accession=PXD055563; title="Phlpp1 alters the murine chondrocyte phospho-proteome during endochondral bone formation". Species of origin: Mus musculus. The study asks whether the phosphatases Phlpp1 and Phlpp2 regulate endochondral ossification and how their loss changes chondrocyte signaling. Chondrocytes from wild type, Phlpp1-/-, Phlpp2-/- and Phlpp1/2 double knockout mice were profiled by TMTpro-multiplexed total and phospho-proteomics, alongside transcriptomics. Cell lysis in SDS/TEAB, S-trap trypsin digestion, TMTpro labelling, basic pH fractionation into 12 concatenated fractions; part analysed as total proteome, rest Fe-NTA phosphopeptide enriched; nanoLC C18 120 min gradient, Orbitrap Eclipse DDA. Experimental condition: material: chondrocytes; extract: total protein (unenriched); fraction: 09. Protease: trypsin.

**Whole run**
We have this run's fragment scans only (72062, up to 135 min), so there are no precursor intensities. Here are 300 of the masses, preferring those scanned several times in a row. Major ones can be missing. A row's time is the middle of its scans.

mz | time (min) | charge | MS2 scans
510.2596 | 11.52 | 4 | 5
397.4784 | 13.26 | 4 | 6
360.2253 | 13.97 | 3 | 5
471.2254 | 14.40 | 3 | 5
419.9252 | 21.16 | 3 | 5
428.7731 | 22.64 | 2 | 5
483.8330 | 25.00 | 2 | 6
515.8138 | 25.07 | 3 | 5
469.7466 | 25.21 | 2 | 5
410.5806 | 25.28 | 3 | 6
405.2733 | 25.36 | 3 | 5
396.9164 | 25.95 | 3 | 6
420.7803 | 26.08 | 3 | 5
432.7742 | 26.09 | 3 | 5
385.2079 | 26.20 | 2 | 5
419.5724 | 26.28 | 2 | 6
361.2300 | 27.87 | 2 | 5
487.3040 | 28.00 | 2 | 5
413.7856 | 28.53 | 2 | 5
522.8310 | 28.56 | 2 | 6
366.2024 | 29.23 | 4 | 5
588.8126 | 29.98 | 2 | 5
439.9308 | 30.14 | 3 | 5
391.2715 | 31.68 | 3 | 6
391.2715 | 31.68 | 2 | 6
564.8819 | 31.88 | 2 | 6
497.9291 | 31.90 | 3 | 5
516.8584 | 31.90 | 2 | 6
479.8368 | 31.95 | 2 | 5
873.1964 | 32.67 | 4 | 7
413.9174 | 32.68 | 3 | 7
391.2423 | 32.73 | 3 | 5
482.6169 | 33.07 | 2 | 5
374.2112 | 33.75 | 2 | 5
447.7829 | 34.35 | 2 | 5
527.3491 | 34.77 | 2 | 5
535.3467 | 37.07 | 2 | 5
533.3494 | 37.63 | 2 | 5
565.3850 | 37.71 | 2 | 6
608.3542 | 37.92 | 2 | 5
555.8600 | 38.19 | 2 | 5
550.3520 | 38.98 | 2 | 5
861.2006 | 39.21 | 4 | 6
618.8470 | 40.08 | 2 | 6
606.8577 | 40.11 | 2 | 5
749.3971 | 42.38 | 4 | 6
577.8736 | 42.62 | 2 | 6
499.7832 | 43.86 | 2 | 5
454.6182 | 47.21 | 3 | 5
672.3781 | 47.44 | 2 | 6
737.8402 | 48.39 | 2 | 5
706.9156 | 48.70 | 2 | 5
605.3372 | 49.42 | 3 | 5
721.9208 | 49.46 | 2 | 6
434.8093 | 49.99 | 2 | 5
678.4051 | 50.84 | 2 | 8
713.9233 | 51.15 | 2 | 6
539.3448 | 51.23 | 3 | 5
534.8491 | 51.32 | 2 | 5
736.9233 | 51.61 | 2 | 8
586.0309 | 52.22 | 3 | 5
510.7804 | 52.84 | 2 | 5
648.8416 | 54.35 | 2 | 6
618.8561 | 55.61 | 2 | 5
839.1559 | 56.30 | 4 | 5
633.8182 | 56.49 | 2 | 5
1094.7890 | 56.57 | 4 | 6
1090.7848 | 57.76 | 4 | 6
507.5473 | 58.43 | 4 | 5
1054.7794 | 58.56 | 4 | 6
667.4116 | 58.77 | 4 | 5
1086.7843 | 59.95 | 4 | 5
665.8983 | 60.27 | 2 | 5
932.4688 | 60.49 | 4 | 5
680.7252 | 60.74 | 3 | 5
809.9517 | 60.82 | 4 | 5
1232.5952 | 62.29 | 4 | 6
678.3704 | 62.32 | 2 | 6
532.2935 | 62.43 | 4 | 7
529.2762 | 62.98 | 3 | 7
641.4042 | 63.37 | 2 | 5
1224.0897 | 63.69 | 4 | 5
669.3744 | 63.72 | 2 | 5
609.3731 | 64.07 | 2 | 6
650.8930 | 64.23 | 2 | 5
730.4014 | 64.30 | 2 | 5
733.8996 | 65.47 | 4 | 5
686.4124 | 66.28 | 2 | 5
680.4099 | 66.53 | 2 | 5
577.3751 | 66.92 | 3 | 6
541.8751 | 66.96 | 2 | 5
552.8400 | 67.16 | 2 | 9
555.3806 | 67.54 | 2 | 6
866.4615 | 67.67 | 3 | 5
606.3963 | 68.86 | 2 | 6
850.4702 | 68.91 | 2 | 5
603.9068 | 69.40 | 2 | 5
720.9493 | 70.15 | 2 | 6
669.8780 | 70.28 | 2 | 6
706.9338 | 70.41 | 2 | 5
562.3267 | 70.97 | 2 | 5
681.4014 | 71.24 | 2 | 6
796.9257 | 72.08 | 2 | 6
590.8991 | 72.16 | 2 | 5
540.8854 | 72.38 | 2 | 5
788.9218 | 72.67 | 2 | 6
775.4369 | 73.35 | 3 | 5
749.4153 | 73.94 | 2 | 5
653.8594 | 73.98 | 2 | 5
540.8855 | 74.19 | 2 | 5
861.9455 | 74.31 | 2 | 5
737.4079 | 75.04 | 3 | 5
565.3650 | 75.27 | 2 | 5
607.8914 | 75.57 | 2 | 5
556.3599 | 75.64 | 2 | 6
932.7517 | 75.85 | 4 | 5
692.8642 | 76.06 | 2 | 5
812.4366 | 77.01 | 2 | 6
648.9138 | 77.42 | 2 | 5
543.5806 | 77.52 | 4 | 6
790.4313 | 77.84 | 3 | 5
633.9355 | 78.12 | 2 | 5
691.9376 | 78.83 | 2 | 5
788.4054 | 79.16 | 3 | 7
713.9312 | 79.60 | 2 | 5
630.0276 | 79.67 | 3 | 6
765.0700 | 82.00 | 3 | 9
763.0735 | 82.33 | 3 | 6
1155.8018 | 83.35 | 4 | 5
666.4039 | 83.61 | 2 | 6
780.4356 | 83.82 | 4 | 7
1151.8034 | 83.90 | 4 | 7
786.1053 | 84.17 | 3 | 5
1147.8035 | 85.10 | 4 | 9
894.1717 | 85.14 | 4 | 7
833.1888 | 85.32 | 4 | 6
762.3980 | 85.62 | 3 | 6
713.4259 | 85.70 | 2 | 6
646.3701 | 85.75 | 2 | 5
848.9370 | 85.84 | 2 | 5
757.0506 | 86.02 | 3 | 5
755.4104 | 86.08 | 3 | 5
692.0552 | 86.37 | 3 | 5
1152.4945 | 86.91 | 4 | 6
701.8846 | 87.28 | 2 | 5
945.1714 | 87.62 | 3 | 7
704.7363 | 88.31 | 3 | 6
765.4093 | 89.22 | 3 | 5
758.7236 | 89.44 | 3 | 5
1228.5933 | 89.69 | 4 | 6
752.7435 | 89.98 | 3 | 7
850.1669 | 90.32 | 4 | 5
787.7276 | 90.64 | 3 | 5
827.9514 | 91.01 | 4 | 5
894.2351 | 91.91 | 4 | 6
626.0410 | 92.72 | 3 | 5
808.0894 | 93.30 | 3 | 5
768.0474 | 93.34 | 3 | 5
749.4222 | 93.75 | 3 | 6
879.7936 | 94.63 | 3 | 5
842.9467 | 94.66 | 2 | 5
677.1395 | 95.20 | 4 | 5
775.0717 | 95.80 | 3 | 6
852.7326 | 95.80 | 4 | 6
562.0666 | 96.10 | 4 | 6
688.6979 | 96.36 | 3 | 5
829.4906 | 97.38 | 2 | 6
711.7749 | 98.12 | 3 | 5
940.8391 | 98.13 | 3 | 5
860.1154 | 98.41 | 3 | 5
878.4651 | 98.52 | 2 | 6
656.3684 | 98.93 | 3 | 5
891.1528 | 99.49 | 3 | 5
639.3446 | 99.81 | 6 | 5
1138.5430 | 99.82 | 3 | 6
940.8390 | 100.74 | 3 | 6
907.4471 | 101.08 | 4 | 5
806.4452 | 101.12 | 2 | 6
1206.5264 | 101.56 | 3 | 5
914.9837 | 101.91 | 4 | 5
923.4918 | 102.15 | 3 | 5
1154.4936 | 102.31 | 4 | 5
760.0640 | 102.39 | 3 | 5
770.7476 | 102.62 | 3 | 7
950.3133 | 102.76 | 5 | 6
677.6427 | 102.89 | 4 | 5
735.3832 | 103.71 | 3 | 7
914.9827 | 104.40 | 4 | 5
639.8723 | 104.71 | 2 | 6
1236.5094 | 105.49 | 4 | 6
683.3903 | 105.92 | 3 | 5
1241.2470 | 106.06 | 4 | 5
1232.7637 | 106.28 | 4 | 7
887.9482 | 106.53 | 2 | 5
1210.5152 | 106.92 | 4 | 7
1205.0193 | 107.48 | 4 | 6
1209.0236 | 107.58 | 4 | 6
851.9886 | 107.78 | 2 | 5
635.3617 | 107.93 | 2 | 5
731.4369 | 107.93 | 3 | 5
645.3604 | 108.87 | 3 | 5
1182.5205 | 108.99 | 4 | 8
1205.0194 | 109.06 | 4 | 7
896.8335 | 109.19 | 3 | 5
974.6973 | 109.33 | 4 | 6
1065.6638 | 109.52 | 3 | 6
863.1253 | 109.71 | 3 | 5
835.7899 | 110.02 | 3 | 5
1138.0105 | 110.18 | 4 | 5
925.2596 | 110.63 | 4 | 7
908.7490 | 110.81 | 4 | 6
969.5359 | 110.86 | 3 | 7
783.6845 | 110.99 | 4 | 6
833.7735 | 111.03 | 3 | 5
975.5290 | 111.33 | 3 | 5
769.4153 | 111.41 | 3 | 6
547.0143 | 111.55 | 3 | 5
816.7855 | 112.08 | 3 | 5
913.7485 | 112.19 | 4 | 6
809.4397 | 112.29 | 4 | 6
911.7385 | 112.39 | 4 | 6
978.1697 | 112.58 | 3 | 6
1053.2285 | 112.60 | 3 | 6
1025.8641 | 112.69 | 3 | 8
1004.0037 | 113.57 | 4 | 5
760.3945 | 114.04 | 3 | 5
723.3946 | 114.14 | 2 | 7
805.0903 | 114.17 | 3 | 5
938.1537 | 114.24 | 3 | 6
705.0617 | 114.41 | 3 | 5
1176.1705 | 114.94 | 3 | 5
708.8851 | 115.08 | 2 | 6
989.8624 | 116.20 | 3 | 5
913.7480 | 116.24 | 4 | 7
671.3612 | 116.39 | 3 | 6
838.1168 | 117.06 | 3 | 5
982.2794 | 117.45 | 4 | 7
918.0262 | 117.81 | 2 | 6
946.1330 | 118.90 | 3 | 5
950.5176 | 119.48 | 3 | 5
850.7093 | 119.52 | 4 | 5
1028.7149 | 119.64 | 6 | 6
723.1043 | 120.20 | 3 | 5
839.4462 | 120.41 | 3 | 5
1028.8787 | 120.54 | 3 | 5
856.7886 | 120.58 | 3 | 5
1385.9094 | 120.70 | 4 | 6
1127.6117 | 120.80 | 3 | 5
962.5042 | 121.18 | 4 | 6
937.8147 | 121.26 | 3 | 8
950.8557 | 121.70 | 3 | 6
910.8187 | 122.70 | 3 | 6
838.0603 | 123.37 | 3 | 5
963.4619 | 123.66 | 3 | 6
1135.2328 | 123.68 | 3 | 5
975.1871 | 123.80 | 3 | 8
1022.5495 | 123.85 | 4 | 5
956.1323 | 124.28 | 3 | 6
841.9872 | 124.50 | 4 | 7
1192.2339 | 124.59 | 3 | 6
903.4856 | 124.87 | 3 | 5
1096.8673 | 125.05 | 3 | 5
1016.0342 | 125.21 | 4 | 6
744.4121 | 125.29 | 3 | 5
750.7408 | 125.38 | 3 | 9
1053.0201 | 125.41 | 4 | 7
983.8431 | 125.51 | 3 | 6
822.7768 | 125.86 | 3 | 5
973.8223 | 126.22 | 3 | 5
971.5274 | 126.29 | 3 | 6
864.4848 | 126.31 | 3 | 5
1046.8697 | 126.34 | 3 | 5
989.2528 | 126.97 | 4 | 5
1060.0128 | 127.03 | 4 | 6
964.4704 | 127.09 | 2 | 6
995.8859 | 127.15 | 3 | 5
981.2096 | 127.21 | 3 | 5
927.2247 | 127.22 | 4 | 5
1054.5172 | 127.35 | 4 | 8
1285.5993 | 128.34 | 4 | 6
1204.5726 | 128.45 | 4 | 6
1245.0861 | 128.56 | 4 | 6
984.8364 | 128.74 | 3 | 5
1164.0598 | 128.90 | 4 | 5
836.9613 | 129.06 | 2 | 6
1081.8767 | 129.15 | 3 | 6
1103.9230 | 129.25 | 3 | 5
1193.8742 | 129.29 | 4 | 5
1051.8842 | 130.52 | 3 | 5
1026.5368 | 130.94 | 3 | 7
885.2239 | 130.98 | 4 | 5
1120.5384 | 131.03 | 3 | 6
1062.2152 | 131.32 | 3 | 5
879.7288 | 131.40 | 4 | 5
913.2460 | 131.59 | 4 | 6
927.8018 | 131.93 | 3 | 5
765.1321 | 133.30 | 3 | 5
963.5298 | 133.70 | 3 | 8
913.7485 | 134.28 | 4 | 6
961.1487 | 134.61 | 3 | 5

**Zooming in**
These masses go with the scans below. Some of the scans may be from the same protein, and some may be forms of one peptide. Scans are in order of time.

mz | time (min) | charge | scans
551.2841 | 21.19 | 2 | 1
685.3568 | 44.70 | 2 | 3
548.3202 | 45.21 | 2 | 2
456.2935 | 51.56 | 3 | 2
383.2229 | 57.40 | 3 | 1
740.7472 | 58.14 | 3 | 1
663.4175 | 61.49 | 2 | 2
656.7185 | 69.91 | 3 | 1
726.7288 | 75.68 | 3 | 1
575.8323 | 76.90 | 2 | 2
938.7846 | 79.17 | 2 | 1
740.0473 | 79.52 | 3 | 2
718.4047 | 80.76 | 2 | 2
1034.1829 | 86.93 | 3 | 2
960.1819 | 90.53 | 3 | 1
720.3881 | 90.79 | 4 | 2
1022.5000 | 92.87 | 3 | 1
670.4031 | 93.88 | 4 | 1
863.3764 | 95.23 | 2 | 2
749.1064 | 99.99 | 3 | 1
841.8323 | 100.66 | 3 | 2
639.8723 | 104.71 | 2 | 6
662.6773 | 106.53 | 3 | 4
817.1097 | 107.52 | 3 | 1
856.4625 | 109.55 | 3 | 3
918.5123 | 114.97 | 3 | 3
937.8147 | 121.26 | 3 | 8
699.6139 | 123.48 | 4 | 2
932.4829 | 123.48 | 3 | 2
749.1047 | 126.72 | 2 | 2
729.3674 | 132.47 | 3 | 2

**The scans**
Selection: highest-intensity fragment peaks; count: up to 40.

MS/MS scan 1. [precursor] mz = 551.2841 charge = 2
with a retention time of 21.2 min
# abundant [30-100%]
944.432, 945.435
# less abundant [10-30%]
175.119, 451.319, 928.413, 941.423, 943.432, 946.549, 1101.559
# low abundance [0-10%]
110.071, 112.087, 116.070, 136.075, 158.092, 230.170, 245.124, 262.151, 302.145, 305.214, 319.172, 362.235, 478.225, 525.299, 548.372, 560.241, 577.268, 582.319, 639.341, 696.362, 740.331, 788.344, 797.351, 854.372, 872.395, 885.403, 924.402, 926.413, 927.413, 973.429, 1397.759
Peak labels: 112.087 (R-NH3 immonium), 136.075 (Y immonium), 158.092 (y1-NH3), 175.119 (y1), 245.124 (y2-NH3), 262.151 (y2), 302.145 (y3-NH3), 305.214 (tag ion), 319.172 (y3), 362.235 (b1), 525.299 (b2), 560.241 (y7-NH3), 577.268 (y7), 582.319 (b3), 639.341 (b4), 696.362 (b5), 740.331 (y8), 1101.559 (parent)
First choice: [TMTpro]-GYGGGSGSR
Certainty: very high, 99%
From: Keratin, type I cytoskeletal 9 (KRT9, P35527, Homo sapiens) (or a close relative), a common contaminant

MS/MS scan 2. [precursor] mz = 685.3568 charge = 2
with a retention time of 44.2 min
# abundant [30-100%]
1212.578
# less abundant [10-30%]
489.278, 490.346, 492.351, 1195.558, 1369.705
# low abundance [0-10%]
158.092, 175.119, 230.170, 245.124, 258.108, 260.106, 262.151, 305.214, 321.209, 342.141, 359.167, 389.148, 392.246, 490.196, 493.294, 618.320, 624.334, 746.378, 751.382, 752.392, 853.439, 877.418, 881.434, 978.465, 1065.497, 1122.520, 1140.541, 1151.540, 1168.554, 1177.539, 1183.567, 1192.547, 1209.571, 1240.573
Peak labels: 158.092 (y1-NH3), 175.119 (y1), 245.124 (y2-NH3), 262.151 (y2), 305.214 (tag ion), 359.167 (y3-NH3), 389.148 (int(MQE)), 392.246 (b1), 489.278 (y4), 490.196 (int(TMQE)), 493.294 (b2), 618.320 (y5), 624.334 (b3), 746.378 (y6), 752.392 (b4), 853.439 (a5), 877.418 (y7), 881.434 (b5), 978.465 (y8), 1369.705 (parent)
First choice: [TMTpro]-STMQELNSR
Certainty: very high, 99%
From: Keratin, type I cytoskeletal 9 (KRT9, P35527, Homo sapiens) (or a close relative), a common contaminant

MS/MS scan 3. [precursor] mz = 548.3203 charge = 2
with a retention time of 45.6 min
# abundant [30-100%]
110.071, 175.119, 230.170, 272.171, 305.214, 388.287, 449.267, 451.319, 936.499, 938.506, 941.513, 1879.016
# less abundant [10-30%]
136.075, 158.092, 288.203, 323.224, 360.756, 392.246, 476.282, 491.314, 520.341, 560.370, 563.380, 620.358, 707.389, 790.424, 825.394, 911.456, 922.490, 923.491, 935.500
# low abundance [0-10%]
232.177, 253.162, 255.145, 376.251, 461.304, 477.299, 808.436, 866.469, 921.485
Peak labels: 158.092 (y1-NH3), 175.119 (y1), 288.203 (y2), 305.214 (tag ion), 392.246 (b1), 476.282 (y4), 491.314 (b2), 620.358 (b3), 707.389 (b4), 790.424 (b5-H2O), 808.436 (b5)
First choice: [TMTpro]-SVESTLR
Certainty: very high, 99%
From: Rho-associated protein kinase 2 (Rock2, P70336)

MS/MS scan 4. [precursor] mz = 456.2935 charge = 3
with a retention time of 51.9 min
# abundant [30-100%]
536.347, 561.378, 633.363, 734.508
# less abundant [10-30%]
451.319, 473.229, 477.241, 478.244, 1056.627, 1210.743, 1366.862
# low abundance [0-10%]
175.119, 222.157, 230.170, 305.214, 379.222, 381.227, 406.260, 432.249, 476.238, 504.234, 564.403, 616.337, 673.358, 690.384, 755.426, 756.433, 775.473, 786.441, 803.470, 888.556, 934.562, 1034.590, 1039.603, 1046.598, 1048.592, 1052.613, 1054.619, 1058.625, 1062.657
Peak labels: 305.214 (tag ion), 451.319 (y1), 564.403 (y2), 616.337 (b3-NH3), 633.363 (b3), 673.358 (b4-NH3), 690.384 (b4), 734.508 (y4), 775.473 (a5), 786.441 (b5-NH3), 803.470 (b5), 1366.862 (parent)
First choice: [TMTpro]-RGN[Deamidated]GLIK[TMTpro]
Certainty: very high, 98%
From: Small ribosomal subunit protein uS9 (Rps16, P14131)

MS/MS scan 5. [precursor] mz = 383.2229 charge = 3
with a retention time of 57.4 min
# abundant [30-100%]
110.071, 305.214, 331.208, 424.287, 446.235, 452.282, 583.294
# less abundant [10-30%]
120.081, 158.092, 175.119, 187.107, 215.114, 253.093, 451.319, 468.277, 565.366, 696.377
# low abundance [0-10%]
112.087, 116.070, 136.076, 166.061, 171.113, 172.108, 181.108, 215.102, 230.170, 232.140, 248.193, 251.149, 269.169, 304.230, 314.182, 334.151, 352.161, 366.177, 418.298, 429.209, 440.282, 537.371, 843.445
Peak labels: 110.071 (H immonium), 112.087 (R-NH3 immonium), 120.081 (F immonium), 158.092 (y1-NH3), 175.119 (y1), 187.107 (int(DV-CO)), 215.102 (int(DV)), 215.114 (y2-NH3), 232.140 (y2), 251.149 (int(LH)), 253.093 (int(HD)), 305.214 (tag ion), 314.182 (y3-NH3), 331.208 (y3), 352.161 (int(HDV)), 366.177 (int(LHD)), 424.287 (a1), 429.209 (y4-NH3), 446.235 (y4), 452.282 (b1), 537.371 (a2), 565.366 (b2), 583.294 (y5), 696.377 (y6)
First choice: [TMTpro]-FLHDVGR
Certainty: very high, 99%
From: tRNA-dihydrouridine(47) synthase [NAD(P)(+)]-like (Dus3l, Q91XI1)

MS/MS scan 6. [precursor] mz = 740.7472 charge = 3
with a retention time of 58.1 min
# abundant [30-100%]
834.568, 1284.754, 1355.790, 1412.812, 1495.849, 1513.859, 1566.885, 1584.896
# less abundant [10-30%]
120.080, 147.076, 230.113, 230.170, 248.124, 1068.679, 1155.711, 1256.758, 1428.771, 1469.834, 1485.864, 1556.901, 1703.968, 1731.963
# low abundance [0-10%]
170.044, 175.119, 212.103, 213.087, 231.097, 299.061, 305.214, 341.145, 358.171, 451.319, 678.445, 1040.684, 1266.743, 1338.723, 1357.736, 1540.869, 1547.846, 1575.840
Peak labels: 120.080 (F immonium), 147.076 (y1), 230.113 (y2-H2O), 231.097 (y2-NH3), 248.124 (y2), 305.214 (tag ion), 358.171 (y3-H2O), 834.568 (b2), 1040.684 (a4), 1068.679 (b4), 1155.711 (b5), 1256.758 (a6), 1266.743 (b6-H2O), 1284.754 (b6), 1355.790 (b7), 1412.812 (b8), 1485.864 (a9), 1495.849 (b9-H2O), 1513.859 (b9), 1556.901 (a10), 1566.885 (b10-H2O), 1584.896 (b10), 1703.968 (a11), 1731.963 (b11)
First choice: [TMTpro]-PK[TMTpro]PHSEAGTAFIQTQ
Certainty: very high, 99%
From: Pyruvate kinase PKM (Pkm, P52480)

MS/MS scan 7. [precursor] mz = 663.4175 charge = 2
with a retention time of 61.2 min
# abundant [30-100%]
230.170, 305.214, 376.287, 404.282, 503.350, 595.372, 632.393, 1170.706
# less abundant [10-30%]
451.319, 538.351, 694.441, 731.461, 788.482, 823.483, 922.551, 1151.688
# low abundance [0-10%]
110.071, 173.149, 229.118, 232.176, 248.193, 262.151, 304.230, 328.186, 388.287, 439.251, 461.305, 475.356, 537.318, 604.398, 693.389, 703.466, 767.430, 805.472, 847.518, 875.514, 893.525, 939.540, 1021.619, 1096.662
Peak labels: 229.118 (int(VE)), 305.214 (tag ion), 328.186 (int(VEV)), 376.287 (a1), 404.282 (b1), 451.319 (y1), 475.356 (a2), 503.350 (b2), 538.351 (y2), 595.372 (y3), 604.398 (a3), 632.393 (b3), 694.441 (y4), 703.466 (a4), 731.461 (b4), 788.482 (b5), 805.472 (y5-H2O), 823.483 (y5), 847.518 (a6), 875.514 (b6), 922.551 (y6)
First choice: [TMTpro]-VVEVGSK[TMTpro]
Certainty: very high, 99%
From: Pyruvate kinase PKM (Pkm, P52480)

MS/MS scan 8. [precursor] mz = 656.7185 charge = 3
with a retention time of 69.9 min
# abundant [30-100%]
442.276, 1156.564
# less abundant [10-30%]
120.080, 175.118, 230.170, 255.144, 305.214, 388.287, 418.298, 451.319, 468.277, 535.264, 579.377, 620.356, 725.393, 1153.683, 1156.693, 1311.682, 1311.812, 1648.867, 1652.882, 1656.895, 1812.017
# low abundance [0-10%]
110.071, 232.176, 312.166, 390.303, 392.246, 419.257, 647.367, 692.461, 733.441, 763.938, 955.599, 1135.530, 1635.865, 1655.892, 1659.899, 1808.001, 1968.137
Peak labels: 175.118 (y1), 255.144 (y2-NH3), 305.214 (tag ion), 312.166 (y3-NH3), 442.276 (y4), 468.277 (b1), 725.393 (y7), 763.938 (b8(2+)), 1968.137 (parent)
First choice: [TMTpro]-YLETK[TMTpro]PADLGPR
Certainty: high, 90%
From: tRNA-dihydrouridine(47) synthase [NAD(P)(+)]-like (Dus3l, Q91XI1)
Likely co-fragmented peptide: [TMTpro]-SLDIGAK[TMTpro] (2+, m/z 656.41): 451.319 (y1), 579.377 (y3), 620.356 (b3), 692.461 (y4), 733.441 (b4)

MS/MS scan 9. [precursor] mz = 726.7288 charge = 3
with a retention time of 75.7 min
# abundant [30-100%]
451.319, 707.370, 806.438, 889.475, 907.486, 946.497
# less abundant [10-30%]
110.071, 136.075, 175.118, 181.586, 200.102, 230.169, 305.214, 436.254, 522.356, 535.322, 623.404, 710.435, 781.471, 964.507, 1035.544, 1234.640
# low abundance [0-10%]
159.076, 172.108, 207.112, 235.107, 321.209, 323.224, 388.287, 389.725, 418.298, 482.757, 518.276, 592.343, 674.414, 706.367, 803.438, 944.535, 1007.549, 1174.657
Peak labels: 136.075 (Y immonium), 159.076 (int(TG)), 172.108 (int(AQ-CO)), 200.102 (int(AQ)), 207.112 (int(AY-CO)), 235.107 (int(AY)), 305.214 (tag ion), 436.254 (b1), 451.319 (y1), 522.356 (y2), 535.322 (b2), 592.343 (b3), 623.404 (y3), 707.370 (b4), 710.435 (y4), 781.471 (y5), 806.438 (b5), 889.475 (b6-H2O), 907.486 (b6), 944.535 (y6), 946.497 (b7-H2O), 964.507 (b7), 1007.549 (a8), 1035.544 (b8), 1234.640 (b10)
First choice: [TMTpro]-MVGDVTGAQAYASTAK[TMTpro]
Certainty: very high, 99%
From: Interferon-induced transmembrane protein 3 (Ifitm3, Q9CQW9)

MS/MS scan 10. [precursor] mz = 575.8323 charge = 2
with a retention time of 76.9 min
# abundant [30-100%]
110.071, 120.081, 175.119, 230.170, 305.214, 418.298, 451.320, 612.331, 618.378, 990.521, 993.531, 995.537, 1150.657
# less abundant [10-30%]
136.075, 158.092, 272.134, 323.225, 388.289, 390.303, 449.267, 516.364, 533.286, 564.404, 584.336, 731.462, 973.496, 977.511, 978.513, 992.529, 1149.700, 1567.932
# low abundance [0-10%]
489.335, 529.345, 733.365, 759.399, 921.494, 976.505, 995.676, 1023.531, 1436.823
Peak labels: 158.092 (y1-NH3), 175.119 (y1), 272.134 (y2-NH3), 305.214 (tag ion), 390.303 (a1), 418.298 (b1), 489.335 (b2), 533.286 (y4), 618.378 (b3), 731.462 (b4), 733.365 (y6), 1150.657 (parent)
First choice: [TMTpro]-LAEIMNR
Certainty: very high, 98%
From: Rho-associated protein kinase 2 (Rock2, P70336) (or a close relative)

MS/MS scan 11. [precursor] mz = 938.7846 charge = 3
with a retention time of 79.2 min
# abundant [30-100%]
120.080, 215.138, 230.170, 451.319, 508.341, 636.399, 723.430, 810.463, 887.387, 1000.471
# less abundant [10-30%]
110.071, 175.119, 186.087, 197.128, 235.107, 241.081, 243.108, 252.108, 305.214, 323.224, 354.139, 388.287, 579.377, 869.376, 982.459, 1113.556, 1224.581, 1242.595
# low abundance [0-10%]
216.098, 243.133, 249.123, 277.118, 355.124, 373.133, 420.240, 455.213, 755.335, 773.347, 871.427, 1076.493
Peak labels: 110.071 (H immonium), 120.080 (F immonium), 186.087 (int(GQ)), 215.138 (a2), 216.098 (int(SGA)), 243.108 (int(GGQ)), 243.133 (b2), 249.123 (int(FE-CO)), 252.108 (int(HN)), 277.118 (int(FE)), 305.214 (tag ion), 355.124 (int(QED-H2O)), 373.133 (int(QED)), 451.319 (y1), 455.213 (b4-H2O), 508.341 (y2), 579.377 (y3), 636.399 (y4), 723.430 (y5), 755.335 (b6-H2O), 773.347 (b6), 810.463 (y6), 869.376 (b7-H2O), 887.387 (b7), 982.459 (b8-H2O), 1000.471 (b8), 1113.556 (b9), 1224.581 (b10-H2O), 1242.595 (b10)
First choice: EIETYHNLLEGGQEDFESSGAGK[TMTpro]
Certainty: very high, 99%
From: Keratin, type I cytoskeletal 9 (KRT9, P35527, Homo sapiens) (or a close relative), a common contaminant

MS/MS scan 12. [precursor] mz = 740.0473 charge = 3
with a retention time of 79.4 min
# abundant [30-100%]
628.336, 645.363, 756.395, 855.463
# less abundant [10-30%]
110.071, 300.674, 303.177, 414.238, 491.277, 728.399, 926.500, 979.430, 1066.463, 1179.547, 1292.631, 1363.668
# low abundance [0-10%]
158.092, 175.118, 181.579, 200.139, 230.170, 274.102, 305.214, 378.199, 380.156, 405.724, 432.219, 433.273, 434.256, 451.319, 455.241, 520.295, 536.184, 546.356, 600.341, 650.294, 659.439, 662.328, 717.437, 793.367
Peak labels: 110.071 (H immonium), 158.092 (y1-NH3), 175.118 (y1), 274.102 (int(SGE)), 303.177 (y2), 305.214 (tag ion), 432.219 (y3), 434.256 (b1), 455.241 (b6-NH3(2+)), 491.277 (b2), 520.295 (b7(2+)), 600.341 (a3), 628.336 (b3), 662.328 (y5), 728.399 (a4), 756.395 (b4), 793.367 (y6), 855.463 (b5), 926.500 (b6), 979.430 (y8), 1066.463 (y9), 1179.547 (y10), 1292.631 (y11), 1363.668 (y12)
First choice: [TMTpro]-EGHQVALLSGEMMVEQR
Certainty: very high, 99%
From: ATP-dependent RNA helicase DDX19A (Ddx19a, Q61655)

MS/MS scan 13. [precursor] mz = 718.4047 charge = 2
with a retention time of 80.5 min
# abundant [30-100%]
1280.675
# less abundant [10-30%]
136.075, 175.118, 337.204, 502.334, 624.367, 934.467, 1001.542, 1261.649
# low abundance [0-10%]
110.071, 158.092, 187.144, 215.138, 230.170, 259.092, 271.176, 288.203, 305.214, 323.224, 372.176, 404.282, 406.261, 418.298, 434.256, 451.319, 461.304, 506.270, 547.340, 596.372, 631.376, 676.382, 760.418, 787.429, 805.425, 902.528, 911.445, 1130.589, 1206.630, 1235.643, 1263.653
Peak labels: 158.092 (y1-NH3), 175.118 (y1), 271.176 (y2-NH3), 288.203 (y2), 305.214 (tag ion), 372.176 (int(LEE)), 406.261 (a1), 434.256 (b1), 502.334 (y4), 547.340 (b2), 631.376 (y5), 676.382 (b3), 760.418 (y6), 805.425 (b4), 934.467 (b5), 1130.589 (b7-H2O)
First choice: [TMTpro]-ELEEEITLR
Certainty: very high, 99%
From: Rho-associated protein kinase 2 (Rock2, P70336)

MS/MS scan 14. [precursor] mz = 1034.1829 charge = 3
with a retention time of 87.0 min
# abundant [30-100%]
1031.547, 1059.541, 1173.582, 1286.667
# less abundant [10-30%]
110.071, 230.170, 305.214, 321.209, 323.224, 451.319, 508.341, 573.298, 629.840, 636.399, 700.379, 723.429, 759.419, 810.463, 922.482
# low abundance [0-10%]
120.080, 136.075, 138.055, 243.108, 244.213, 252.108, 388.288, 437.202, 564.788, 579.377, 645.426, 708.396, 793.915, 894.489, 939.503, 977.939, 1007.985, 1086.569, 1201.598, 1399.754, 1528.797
Against scan 11, this peptide measures about 286.19 Da heavier. The peaks in common include that scan's y1, y2, y3, y4, y5 and y6. Moved by the same mass: that scan's b6 to 1059.541, b7 to 1173.582, b8 to 1286.667, b9 to 1399.754, b10 to 1528.797.
Peak labels: 110.071 (H immonium), 120.080 (F immonium), 136.075 (Y immonium), 243.108 (int(GGQ)), 252.108 (int(HN)), 305.214 (tag ion), 451.319 (y1), 508.341 (y2), 579.377 (y3), 636.399 (y4), 700.379 (b9(2+)), 723.429 (y5), 759.419 (b4), 810.463 (y6), 894.489 (a5), 922.482 (b5), 939.503 (y7), 1007.985 (b15(2+)), 1031.547 (a6), 1059.541 (b6), 1086.569 (y8), 1173.582 (b7), 1201.598 (y9), 1286.667 (b8), 1399.754 (b9), 1528.797 (b10)
First choice: [TMTpro]-EIET[Dehydrated]YHNLLEGGQEDFESSGAGK[TMTpro]
Certainty: low, 60%
Not ruled out: [TMTpro]-E[Dehydrated]IETYHNLLEGGQEDFESSGAGK[TMTpro] - very low, 15%; [TMTpro]-EIE[Dehydrated]TYHNLLEGGQEDFESSGAGK[TMTpro] - very low, 15%
From: Keratin, type I cytoskeletal 9 (KRT9, P35527, Homo sapiens) (or a close relative), a common contaminant

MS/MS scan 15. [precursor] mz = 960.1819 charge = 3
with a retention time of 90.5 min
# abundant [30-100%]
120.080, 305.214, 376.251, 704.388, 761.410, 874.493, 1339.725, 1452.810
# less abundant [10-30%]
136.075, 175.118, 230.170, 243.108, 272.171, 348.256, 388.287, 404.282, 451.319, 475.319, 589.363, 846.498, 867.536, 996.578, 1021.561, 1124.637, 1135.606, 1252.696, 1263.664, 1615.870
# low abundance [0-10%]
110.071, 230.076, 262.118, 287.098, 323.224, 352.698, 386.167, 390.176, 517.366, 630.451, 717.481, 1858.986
Peak labels: 120.080 (F immonium), 136.075 (Y immonium), 175.118 (y1), 230.076 (int(ND)), 243.108 (int(NQ)), 262.118 (int(FN)), 272.171 (y2), 287.098 (int(NDG)), 305.214 (tag ion), 348.256 (a1), 376.251 (b1), 386.167 (int(QQE)), 390.176 (int(FNQ)), 475.319 (b2), 589.363 (b3), 704.388 (b4), 761.410 (b5), 846.498 (a6), 867.536 (y4), 874.493 (b6), 996.578 (y5), 1021.561 (b7), 1124.637 (y6), 1135.606 (b8), 1252.696 (y7), 1263.664 (b9), 1339.725 (y8), 1452.810 (y9), 1615.870 (y10)
First choice: [TMTpro]-AVNDGLFNQYISQQEYK[TMTpro]PR
Certainty: very high, 99%
From: Muskelin (Mkln1, O89050)

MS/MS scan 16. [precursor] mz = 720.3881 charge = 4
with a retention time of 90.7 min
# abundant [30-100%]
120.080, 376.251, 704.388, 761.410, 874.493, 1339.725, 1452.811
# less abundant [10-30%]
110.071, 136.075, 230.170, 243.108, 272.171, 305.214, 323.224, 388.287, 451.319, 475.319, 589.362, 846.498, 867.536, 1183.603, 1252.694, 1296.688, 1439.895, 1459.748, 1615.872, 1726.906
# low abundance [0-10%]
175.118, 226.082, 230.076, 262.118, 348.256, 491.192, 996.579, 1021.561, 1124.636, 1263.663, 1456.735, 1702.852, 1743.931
Same neutral mass as scan 15, in a different charge state and at about the same time. The peaks in common include scan 15's y2, y4, y5, y6, y7, y8, y9 and y10.
Peak labels: 120.080 (F immonium), 136.075 (Y immonium), 175.118 (y1), 230.076 (int(ND)), 243.108 (int(NQ)), 262.118 (int(FN)), 272.171 (y2), 305.214 (tag ion), 348.256 (a1), 376.251 (b1), 475.319 (b2), 589.362 (b3), 704.388 (b4), 761.410 (b5), 846.498 (a6), 867.536 (y4), 874.493 (b6), 996.579 (y5), 1021.561 (b7), 1124.636 (y6), 1252.694 (y7), 1263.663 (b9), 1339.725 (y8), 1452.811 (y9), 1615.872 (y10), 1726.906 (y11-NH3), 1743.931 (y11)
First choice: [TMTpro]-AVNDGLFNQYISQQEYK[TMTpro]PR
Certainty: very high, 99%
From: Muskelin (Mkln1, O89050)

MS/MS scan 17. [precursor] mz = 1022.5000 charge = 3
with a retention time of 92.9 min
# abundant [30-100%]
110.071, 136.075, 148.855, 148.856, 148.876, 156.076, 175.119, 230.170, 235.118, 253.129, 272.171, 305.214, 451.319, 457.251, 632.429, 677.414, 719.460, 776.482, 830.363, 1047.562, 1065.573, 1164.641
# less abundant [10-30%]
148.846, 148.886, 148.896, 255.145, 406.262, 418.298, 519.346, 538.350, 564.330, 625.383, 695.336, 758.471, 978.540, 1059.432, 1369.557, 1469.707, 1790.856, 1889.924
Peak labels: 175.119 (y1), 255.145 (y2-NH3), 272.171 (y2), 305.214 (tag ion), 418.298 (b1), 457.251 (y4), 519.346 (b2), 632.429 (b3), 719.460 (b4), 758.471 (b5-H2O), 776.482 (b5), 830.363 (y7), 978.540 (b7), 1047.562 (b8-H2O), 1059.432 (y9), 1065.573 (b8), 1164.641 (b9)
First choice: [TMTpro]-LTLSGSDSVILGDTTNGANDEEDGQPR
Certainty: very high, 99%
From: Serine incorporator 3 (Serinc3, Q9QZI9)

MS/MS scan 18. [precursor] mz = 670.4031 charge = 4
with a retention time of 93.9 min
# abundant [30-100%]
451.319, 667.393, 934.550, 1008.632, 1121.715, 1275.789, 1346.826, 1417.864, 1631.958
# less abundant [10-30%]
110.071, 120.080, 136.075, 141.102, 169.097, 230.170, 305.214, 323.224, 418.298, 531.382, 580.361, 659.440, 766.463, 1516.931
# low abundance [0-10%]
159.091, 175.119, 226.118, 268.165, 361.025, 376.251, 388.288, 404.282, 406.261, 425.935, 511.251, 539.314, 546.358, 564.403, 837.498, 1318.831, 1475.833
Peak labels: 141.102 (int(PA-CO)), 169.097 (int(PA)), 226.118 (int(PGA)), 268.165 (int(LPG)), 305.214 (tag ion), 451.319 (y1), 511.251 (int(PGAAVD)), 580.361 (y2), 667.393 (y3), 766.463 (y4), 837.498 (y5), 934.550 (y6), 1008.632 (b4), 1121.715 (b5), 1275.789 (b7), 1318.831 (a8), 1346.826 (b8), 1417.864 (b9), 1516.931 (b10), 1631.958 (b11)
First choice: [TMTpro]-K[TMTpro]GVN[Deamidated]LPGAAVDLPAVSEK[TMTpro]
Certainty: high, 95%
From: Pyruvate kinase PKM (Pkm, P52480)

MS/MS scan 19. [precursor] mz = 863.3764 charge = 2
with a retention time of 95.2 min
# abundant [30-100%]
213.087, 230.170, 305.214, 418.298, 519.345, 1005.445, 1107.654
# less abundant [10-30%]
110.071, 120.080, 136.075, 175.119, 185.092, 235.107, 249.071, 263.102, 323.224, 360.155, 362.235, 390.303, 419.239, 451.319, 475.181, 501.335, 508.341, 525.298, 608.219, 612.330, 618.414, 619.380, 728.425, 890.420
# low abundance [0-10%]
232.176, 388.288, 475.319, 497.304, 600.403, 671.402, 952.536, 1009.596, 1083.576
Peak labels: 120.080 (F immonium), 136.075 (Y immonium), 249.071 (y2), 305.214 (tag ion), 360.155 (int(PDF)), 362.235 (b1), 475.181 (int(PDFD)), 497.304 (a2), 525.298 (b2), 608.219 (y5), 612.330 (b3), 890.420 (b5), 1005.445 (b6)
First choice: [TMTpro]-GYSYDDIPDFDD
Certainty: very high, 99%
From: Transmembrane protein 230 (Tmem230, Q8CIB6)
Likely co-fragmented peptide: [TMTpro]-LTVPPALGYGK[TMTpro] (2+, m/z 862.53): 451.319 (y1), 508.341 (y2), 519.345 (b2), 618.414 (b3), 671.402 (y3), 728.425 (y4), 1009.596 (y7)

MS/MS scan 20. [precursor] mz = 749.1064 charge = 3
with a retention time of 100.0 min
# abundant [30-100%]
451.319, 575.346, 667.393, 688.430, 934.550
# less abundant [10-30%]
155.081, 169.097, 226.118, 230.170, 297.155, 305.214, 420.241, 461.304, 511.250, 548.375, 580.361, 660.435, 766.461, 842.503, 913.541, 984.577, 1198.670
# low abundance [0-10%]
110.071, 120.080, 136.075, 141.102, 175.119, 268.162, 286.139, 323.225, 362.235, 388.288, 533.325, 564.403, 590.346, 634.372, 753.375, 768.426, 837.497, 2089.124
Against scan 18, the neutral mass is about 433.29 Da lighter. Shared peaks include that scan's y1, y2, y3, y4, y5 and y6. Shifted by that mass: that scan's b4 to 575.346 (b3 here), b5 to 688.430 (b4 here), b7 to 842.503 (b6 here), b8 to 913.541 (b7 here), b9 to 984.577 (b8 here).
Peak labels: 141.102 (int(PA-CO)), 155.081 (int(PG)), 169.097 (int(PA)), 226.118 (int(PGA)), 286.139 (int(AVD)), 297.155 (int(PGAA)), 305.214 (tag ion), 362.235 (b1), 451.319 (y1), 461.304 (b2), 511.250 (int(PGAAVD)), 575.346 (b3), 580.361 (y2), 660.435 (a4), 667.393 (y3), 688.430 (b4), 766.461 (y4), 837.497 (y5), 842.503 (b6), 913.541 (b7), 934.550 (y6), 984.577 (b8), 1198.670 (b10)
First choice: [TMTpro]-GVNLPGAAVDLPAVSEK[TMTpro]
Certainty: very high, 99%
From: Pyruvate kinase PKM (Pkm, P52480)

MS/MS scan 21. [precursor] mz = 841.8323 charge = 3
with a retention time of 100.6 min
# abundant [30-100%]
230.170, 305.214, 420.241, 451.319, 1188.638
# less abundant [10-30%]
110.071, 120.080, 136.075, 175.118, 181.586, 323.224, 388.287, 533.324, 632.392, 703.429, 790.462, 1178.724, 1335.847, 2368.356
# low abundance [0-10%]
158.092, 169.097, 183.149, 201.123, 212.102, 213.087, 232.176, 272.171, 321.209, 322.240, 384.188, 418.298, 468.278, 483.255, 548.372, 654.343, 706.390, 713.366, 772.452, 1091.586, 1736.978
Peak labels: 158.092 (y1-NH3), 175.118 (y1), 201.123 (int(SL)), 305.214 (tag ion), 384.188 (int(PGTQ)), 420.241 (b1), 483.255 (int(PGTQV)), 533.324 (b2), 632.392 (b3), 703.429 (b4), 706.390 (y6), 772.452 (b5-H2O), 790.462 (b5), 1091.586 (y10), 1188.638 (y11), 1335.847 (b7)
First choice: [TMTpro]-DLVASLK[TMTpro]PGTQVMVLSTR
Certainty: very high, 99%
From: Sec1 family domain-containing protein 2 (Scfd2, Q8BTY8)

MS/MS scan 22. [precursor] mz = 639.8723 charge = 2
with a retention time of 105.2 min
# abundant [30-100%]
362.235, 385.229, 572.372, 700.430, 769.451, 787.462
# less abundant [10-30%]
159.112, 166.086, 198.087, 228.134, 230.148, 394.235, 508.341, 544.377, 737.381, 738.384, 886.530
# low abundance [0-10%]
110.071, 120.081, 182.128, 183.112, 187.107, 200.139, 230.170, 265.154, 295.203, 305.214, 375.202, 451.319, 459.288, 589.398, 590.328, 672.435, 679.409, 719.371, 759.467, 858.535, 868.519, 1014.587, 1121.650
Peak labels: 120.081 (F immonium), 159.112 (int(SV-CO)), 166.086 (y1), 187.107 (int(SV)), 200.139 (int(VQ-CO)), 228.134 (int(VQ)), 265.154 (y2), 305.214 (tag ion), 362.235 (b1), 375.202 (y3-H2O), 459.288 (b2), 544.377 (a3), 572.372 (b3), 672.435 (a4), 700.430 (b4), 759.467 (a5), 769.451 (b5-H2O), 787.462 (b5), 858.535 (a6), 868.519 (b6-H2O), 886.530 (b6), 1014.587 (b7)
First choice: [TMTpro]-GPLQSVQVF
Certainty: very high, 99%
From: Small ribosomal subunit protein uS9 (Rps16, P14131)

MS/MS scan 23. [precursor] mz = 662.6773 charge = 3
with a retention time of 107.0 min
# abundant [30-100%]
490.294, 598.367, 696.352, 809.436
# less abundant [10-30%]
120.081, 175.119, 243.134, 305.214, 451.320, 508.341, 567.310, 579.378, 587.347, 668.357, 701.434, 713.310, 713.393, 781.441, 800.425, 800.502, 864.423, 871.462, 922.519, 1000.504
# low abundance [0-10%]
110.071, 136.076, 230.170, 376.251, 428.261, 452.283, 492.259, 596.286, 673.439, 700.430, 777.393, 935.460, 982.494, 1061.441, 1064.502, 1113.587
Peak labels: 120.081 (F immonium), 175.119 (y1), 243.134 (int(EI)), 305.214 (tag ion), 428.261 (y4-CH4SO), 452.283 (b1), 492.259 (y4), 567.310 (b2), 598.367 (y6-CH4SO), 668.357 (a3), 696.352 (b3), 713.393 (y7-CH4SO), 777.393 (y7), 781.441 (a4), 800.425 (y8-CH4SO), 809.436 (b4), 864.423 (y8), 871.462 (y9-CH4SO), 922.519 (b5), 935.460 (y9), 1000.504 (y10-CH4SO), 1064.502 (y10), 1113.587 (y11-CH4SO)
First choice: [TMTpro]-FDEILEASDGIM[Oxidation]VAR
Certainty: very high, 99%
From: Pyruvate kinase PKM (Pkm, P52480)

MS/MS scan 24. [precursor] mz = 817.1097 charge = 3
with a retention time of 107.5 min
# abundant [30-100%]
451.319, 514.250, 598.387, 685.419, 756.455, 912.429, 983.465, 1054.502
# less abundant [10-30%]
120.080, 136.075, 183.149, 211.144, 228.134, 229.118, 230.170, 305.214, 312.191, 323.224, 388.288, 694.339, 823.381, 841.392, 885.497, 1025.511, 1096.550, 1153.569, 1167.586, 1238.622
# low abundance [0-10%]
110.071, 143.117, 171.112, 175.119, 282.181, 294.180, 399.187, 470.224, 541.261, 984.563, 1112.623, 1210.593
Peak labels: 120.080 (F immonium), 143.117 (int(AV-CO)), 171.112 (int(AV)), 183.149 (int(PI-CO)), 211.144 (int(PI)), 228.134 (int(AVG)), 229.118 (int(VE)), 282.181 (b3), 294.180 (int(PIT-H2O)), 305.214 (tag ion), 312.191 (int(PIT)), 399.187 (int(PTEA)), 451.319 (y1), 470.224 (int(PTEAA)), 514.250 (int(PITSD)), 541.261 (int(PTEAAA)), 598.387 (y2), 685.419 (y3), 756.455 (y4), 885.497 (y5), 984.563 (y6), 1025.511 (b10), 1096.550 (b11), 1112.623 (y8), 1167.586 (b12), 1238.622 (b13)
First choice: LAPITSDPTEAAAVGAVEASFK[TMTpro]
Certainty: very high, 99%
From: Pyruvate kinase PKM (Pkm, P52480)

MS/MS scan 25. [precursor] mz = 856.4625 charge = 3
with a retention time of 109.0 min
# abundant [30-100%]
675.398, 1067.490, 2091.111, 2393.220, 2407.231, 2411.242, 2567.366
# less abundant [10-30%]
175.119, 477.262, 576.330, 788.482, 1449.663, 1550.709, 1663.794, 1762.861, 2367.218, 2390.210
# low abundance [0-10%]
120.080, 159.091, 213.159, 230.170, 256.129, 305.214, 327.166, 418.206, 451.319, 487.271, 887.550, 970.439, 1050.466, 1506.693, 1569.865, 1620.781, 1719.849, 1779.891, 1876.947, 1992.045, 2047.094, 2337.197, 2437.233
Peak labels: 120.080 (F immonium), 159.091 (W immonium), 175.119 (y1), 213.159 (int(VI)), 305.214 (tag ion), 477.262 (b2), 576.330 (b3), 675.398 (b4), 788.482 (b5), 887.550 (b6), 970.439 (y9), 1050.466 (y10-NH3), 1067.490 (y10), 1449.663 (y13-NH3), 1550.709 (y14-NH3), 1663.794 (y15-NH3), 1762.861 (y16-NH3), 1779.891 (y16), 1992.045 (y18), 2091.111 (y19), 2567.366 (parent)
First choice: [TMTpro]-GDVVIVLTGWRPGSGFTNTMR
Certainty: high, 90%
From: Pyruvate kinase PKM (Pkm, P52480)

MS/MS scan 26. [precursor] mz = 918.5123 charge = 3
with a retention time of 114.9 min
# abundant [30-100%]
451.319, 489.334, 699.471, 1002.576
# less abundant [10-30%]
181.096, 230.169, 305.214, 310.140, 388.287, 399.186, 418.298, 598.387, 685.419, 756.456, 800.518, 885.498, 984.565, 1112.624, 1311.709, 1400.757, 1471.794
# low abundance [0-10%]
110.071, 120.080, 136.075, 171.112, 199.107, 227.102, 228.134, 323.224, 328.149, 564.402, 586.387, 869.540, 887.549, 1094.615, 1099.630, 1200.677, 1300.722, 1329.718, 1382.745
Against scan 24, this peptide measures about 304.21 Da heavier. The peaks in common include that scan's y1, y2, y3, y4, y5, y6 and y8. Shifted by that mass: that scan's b3 to 586.387, b10 to 1329.718, b11 to 1400.757, b12 to 1471.794.
Peak labels: 120.080 (F immonium), 171.112 (int(AV)), 181.096 (int(PT-H2O)), 199.107 (int(PT)), 228.134 (int(AVG)), 305.214 (tag ion), 310.140 (int(PTE-H2O)), 328.149 (int(PTE)), 399.186 (int(PTEA)), 418.298 (b1), 451.319 (y1), 489.334 (b2), 586.387 (b3), 598.387 (y2), 685.419 (y3), 699.471 (b4), 756.456 (y4), 800.518 (b5), 869.540 (b6-H2O), 885.498 (y5), 887.549 (b6), 984.565 (y6), 1002.576 (b7), 1094.615 (y8-H2O), 1099.630 (b8), 1112.624 (y8), 1200.677 (b9), 1311.709 (b10-H2O), 1329.718 (b10), 1382.745 (b11-H2O), 1400.757 (b11), 1471.794 (b12)
First choice: [TMTpro]-LAPITSDPTEAAAVGAVEASFK[TMTpro]
Certainty: very high, 99%
From: Pyruvate kinase PKM (Pkm, P52480)

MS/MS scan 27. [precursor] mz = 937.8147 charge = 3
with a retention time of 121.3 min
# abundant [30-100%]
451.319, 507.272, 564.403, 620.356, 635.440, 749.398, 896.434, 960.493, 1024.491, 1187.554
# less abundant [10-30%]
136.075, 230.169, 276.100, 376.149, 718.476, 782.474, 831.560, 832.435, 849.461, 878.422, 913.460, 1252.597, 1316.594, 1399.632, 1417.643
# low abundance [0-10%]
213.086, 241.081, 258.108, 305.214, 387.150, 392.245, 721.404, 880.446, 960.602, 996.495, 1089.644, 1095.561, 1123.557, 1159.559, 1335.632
Peak labels: 136.075 (Y immonium), 258.108 (int(QE)), 276.100 (int(M[Oxidation]Q)), 305.214 (tag ion), 387.150 (int(QEE)), 392.245 (b1), 451.319 (y1), 507.272 (b2), 564.403 (y2), 620.356 (b3), 635.440 (y3), 718.476 (y4-CH4SO), 721.404 (a4), 749.398 (b4), 782.474 (y4), 831.560 (y5-CH4SO), 832.435 (b5-CH4SO), 878.422 (b5-H2O), 896.434 (b5), 960.493 (b6-CH4SO), 960.602 (y6-CH4SO), 996.495 (a6), 1024.491 (b6), 1089.644 (y7-CH4SO), 1123.557 (b7-CH4SO), 1159.559 (a7), 1187.554 (b7), 1252.597 (b8-CH4SO), 1316.594 (b8), 1399.632 (b9-H2O), 1417.643 (b9)
First choice: [TMTpro]-SDLEM[Oxidation]QYETLQEELM[Oxidation]ALK[TMTpro]
Certainty: very high, 99%
From: Keratin, type I cytoskeletal 9 (KRT9, P35527, Homo sapiens) (or a close relative), a common contaminant

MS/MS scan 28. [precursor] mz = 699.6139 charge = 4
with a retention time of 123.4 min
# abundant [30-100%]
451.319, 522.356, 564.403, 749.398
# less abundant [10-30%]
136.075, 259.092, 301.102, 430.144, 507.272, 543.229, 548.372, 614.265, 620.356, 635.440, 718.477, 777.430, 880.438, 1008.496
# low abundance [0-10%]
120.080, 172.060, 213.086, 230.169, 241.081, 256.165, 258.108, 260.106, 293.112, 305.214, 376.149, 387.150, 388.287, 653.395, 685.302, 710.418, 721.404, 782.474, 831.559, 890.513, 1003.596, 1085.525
Against scan 27, the neutral mass is about 16.00 Da lighter. Shared peaks include scan 27's b2, b3, b4, y1, y2, y3 and y4. Shifted by that mass: that scan's b5 to 880.438, b6 to 1008.496.
Peak labels: 136.075 (Y immonium), 241.081 (int(EE-H2O)), 258.108 (int(QE)), 259.092 (int(EE)), 260.106 (int(MQ)), 293.112 (int(YE)), 305.214 (tag ion), 387.150 (int(QEE)), 451.319 (y1), 507.272 (b2), 564.403 (y2), 620.356 (b3), 635.440 (y3), 718.477 (y4-CH4SO), 721.404 (a4), 749.398 (b4), 782.474 (y4), 831.559 (y5-CH4SO), 880.438 (b5), 1008.496 (b6)
First choice: [TMTpro]-SDLEMQYETLQEELM[Oxidation]ALK[TMTpro]
Certainty: very high, 99%
From: Keratin, type I cytoskeletal 9 (KRT9, P35527, Homo sapiens) (or a close relative), a common contaminant

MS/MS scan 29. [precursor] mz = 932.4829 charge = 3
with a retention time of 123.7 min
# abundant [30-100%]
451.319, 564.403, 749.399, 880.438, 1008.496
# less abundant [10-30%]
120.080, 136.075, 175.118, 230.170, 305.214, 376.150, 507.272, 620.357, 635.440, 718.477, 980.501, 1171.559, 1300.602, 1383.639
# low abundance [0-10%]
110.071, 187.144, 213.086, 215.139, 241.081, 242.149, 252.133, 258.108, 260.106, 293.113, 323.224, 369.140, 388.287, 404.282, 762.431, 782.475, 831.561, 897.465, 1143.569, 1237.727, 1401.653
Same neutral mass as scan 28, in a different charge state and at about the same time. The peaks in common include scan 28's b3, b4, b5, b6, y1, y2, y3 and y4.
Peak labels: 136.075 (Y immonium), 187.144 (int(TL-CO)), 215.139 (int(TL)), 242.149 (int(LQ)), 258.108 (int(QE)), 260.106 (int(MQ)), 293.113 (int(YE)), 305.214 (tag ion), 451.319 (y1), 507.272 (b2), 564.403 (y2), 620.357 (b3), 635.440 (y3), 718.477 (y4-CH4SO), 749.399 (b4), 782.475 (y4), 831.561 (y5-CH4SO), 880.438 (b5), 980.501 (a6), 1008.496 (b6), 1143.569 (a7), 1171.559 (b7), 1300.602 (b8), 1383.639 (b9-H2O), 1401.653 (b9)
First choice: [TMTpro]-SDLEMQYETLQEELM[Oxidation]ALK[TMTpro]
Certainty: very high, 99%
From: Keratin, type I cytoskeletal 9 (KRT9, P35527, Homo sapiens) (or a close relative), a common contaminant

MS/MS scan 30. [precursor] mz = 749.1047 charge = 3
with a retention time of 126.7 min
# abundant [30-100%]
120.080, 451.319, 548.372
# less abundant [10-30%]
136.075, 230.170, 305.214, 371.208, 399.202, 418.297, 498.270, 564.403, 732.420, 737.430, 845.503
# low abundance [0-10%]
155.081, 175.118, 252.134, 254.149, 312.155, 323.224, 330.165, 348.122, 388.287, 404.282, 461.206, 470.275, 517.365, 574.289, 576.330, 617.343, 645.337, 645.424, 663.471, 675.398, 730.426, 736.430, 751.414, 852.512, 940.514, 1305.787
Peak labels: 120.080 (F immonium), 155.081 (int(GP)), 252.134 (int(PPG)), 254.149 (int(GPV)), 305.214 (tag ion), 312.155 (b3-H2O), 330.165 (b3), 348.122 (int(SEM)), 399.202 (int(PPGF)), 451.319 (y1), 461.206 (b4), 498.270 (int(PPGFV)), 548.372 (y2), 574.289 (b5), 645.337 (int(PPGFVF)), 940.514 (b9), 1305.787 (y9)
First choice: ISEMLLGPVPPGFVFLPK[TMTpro]
Certainty: high, 90%
From: tRNA-dihydrouridine(47) synthase [NAD(P)(+)]-like (Dus3l, Q91XI1)

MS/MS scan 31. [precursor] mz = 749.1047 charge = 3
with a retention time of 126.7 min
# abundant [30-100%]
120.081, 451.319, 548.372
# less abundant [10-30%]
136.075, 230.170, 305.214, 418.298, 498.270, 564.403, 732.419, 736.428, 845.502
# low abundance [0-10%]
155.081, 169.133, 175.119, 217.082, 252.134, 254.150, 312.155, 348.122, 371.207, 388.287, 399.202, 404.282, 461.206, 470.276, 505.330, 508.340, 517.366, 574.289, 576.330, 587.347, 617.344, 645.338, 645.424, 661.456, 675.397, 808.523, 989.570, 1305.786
The same precursor as scan 30 and at about the same time. Shared peaks include scan 30's b4, b5, y1, y2 and y9.
Peak labels: 120.081 (F immonium), 155.081 (int(GP)), 217.082 (int(SE)), 252.134 (int(PPG)), 254.150 (int(GPV)), 305.214 (tag ion), 312.155 (b3-H2O), 348.122 (int(SEM)), 399.202 (int(PPGF)), 451.319 (y1), 461.206 (b4), 498.270 (int(PPGFV)), 548.372 (y2), 574.289 (b5), 645.338 (int(PPGFVF)), 661.456 (y3), 808.523 (y4), 1305.786 (y9)
First choice: ISEMLLGPVPPGFVFLPK[TMTpro]
Certainty: high, 90%
From: tRNA-dihydrouridine(47) synthase [NAD(P)(+)]-like (Dus3l, Q91XI1)

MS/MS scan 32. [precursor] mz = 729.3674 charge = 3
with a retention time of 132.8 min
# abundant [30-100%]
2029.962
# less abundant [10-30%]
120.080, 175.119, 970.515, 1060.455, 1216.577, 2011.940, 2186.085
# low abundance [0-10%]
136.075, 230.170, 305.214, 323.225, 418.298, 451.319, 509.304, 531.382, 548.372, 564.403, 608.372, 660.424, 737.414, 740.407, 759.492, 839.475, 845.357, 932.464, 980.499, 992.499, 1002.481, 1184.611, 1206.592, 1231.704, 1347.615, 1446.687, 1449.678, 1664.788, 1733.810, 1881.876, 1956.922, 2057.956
Peak labels: 120.080 (F immonium), 175.119 (y1), 305.214 (tag ion), 509.304 (b2), 608.372 (b3), 737.414 (b4), 740.407 (y6), 839.475 (y7), 970.515 (y8), 1002.481 (b6), 1184.611 (y10), 1216.577 (b8), 1347.615 (b9), 1446.687 (b10), 1449.678 (y12), 1664.788 (b12), 1733.810 (b13-H2O), 1881.876 (b14-NH3), 2186.085 (parent)
First choice: [TMTpro]-FGVEQDVDMVFASFIR with a sodium ion in place of a proton (+21.982 Da) (unlocalised)
Certainty: high, 90%
From: Pyruvate kinase PKM (Pkm, P52480)

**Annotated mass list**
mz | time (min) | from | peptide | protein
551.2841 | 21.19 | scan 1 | [TMTpro]-GYGGGSGSR | KRT9 of Homo sapiens (or a close relative), a contaminant
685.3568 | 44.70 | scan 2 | [TMTpro]-STMQELNSR | KRT9 of Homo sapiens (or a close relative), a contaminant
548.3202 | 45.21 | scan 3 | [TMTpro]-SVESTLR | Rock2
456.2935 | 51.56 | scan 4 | [TMTpro]-RGN[Deamidated]GLIK[TMTpro] | Rps16
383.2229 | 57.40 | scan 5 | [TMTpro]-FLHDVGR | Dus3l
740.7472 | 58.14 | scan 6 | [TMTpro]-PK[TMTpro]PHSEAGTAFIQTQ | Pkm
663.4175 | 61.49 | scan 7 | [TMTpro]-VVEVGSK[TMTpro] | Pkm
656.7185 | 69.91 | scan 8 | [TMTpro]-YLETK[TMTpro]PADLGPR | Dus3l
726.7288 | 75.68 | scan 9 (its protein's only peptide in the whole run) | [TMTpro]-MVGDVTGAQAYASTAK[TMTpro] | Ifitm3 (rests on one peptide)
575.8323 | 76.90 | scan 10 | [TMTpro]-LAEIMNR | Rock2 (or a close relative)
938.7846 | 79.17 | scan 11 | EIETYHNLLEGGQEDFESSGAGK[TMTpro] | KRT9 of Homo sapiens (or a close relative), a contaminant
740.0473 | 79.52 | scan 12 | [TMTpro]-EGHQVALLSGEMMVEQR | Ddx19a
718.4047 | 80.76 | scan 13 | [TMTpro]-ELEEEITLR | Rock2
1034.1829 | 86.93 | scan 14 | [TMTpro]-EIET[Dehydrated]YHNLLEGGQEDFESSGAGK[TMTpro] (site uncertain) | KRT9 of Homo sapiens (or a close relative), a contaminant
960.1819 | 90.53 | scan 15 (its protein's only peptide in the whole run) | [TMTpro]-AVNDGLFNQYISQQEYK[TMTpro]PR | Mkln1 (rests on one peptide)
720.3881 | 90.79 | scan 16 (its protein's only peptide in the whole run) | [TMTpro]-AVNDGLFNQYISQQEYK[TMTpro]PR | Mkln1 (rests on one peptide)
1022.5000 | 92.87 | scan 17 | [TMTpro]-LTLSGSDSVILGDTTNGANDEEDGQPR | Serinc3
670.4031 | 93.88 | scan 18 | [TMTpro]-K[TMTpro]GVN[Deamidated]LPGAAVDLPAVSEK[TMTpro] | Pkm
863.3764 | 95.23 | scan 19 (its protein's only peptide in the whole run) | [TMTpro]-GYSYDDIPDFDD | Tmem230 (rests on one peptide)
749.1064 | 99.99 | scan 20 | [TMTpro]-GVNLPGAAVDLPAVSEK[TMTpro] | Pkm
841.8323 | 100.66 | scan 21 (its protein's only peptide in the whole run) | [TMTpro]-DLVASLK[TMTpro]PGTQVMVLSTR | Scfd2 (rests on one peptide)
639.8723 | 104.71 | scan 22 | [TMTpro]-GPLQSVQVF | Rps16
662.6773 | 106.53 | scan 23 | [TMTpro]-FDEILEASDGIM[Oxidation]VAR | Pkm
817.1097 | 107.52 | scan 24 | LAPITSDPTEAAAVGAVEASFK[TMTpro] | Pkm
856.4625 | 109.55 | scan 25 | [TMTpro]-GDVVIVLTGWRPGSGFTNTMR | Pkm
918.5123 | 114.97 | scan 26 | [TMTpro]-LAPITSDPTEAAAVGAVEASFK[TMTpro] | Pkm
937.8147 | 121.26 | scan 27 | [TMTpro]-SDLEM[Oxidation]QYETLQEELM[Oxidation]ALK[TMTpro] | KRT9 of Homo sapiens (or a close relative), a contaminant
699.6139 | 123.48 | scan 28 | [TMTpro]-SDLEMQYETLQEELM[Oxidation]ALK[TMTpro] | KRT9 of Homo sapiens (or a close relative), a contaminant
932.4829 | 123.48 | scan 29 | [TMTpro]-SDLEMQYETLQEELM[Oxidation]ALK[TMTpro] | KRT9 of Homo sapiens (or a close relative), a contaminant
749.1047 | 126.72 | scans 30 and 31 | ISEMLLGPVPPGFVFLPK[TMTpro] | Dus3l
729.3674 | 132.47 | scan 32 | [TMTpro]-FGVEQDVDMVFASFIR, carrying a sodium ion in place of a proton (+21.982 Da) at an undetermined site | Pkm

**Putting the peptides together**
- Scans 1, 2, 11, 14, 27, 28 and 29: 4 peptides of Keratin, type I cytoskeletal 9 (KRT9, P35527, Homo sapiens), a common contaminant. These scans cover residues 155-163, 272-289, 450-472 and 505-513 of its 623 residues.
- Scans 3, 10 and 13: 3 peptides of Rho-associated protein kinase 2 (Rock2, P70336). These scans cover residues 483-491, 493-499 and 1038-1044 of its 1388 residues. 1 of the peptides could also come from a close relative.
- Scans 4 and 22: 2 peptides of Small ribosomal subunit protein uS9 (Rps16, P14131). These scans cover residues 5-13 and 27-33 of its 146 residues.
- Scans 5, 8, 30 and 31: 3 peptides of tRNA-dihydrouridine(47) synthase [NAD(P)(+)]-like (Dus3l, Q91XI1). These scans cover residues 132-150 and 613-630 of its 637 residues.
- Scans 6, 7, 18, 20, 23, 24, 25, 26 and 32: 8 peptides of Pyruvate kinase PKM (Pkm, P52480). These scans cover residues 2-16, 167-173, 207-224, 231-246, 280-294, 401-422 and 506-526 of its 531 residues.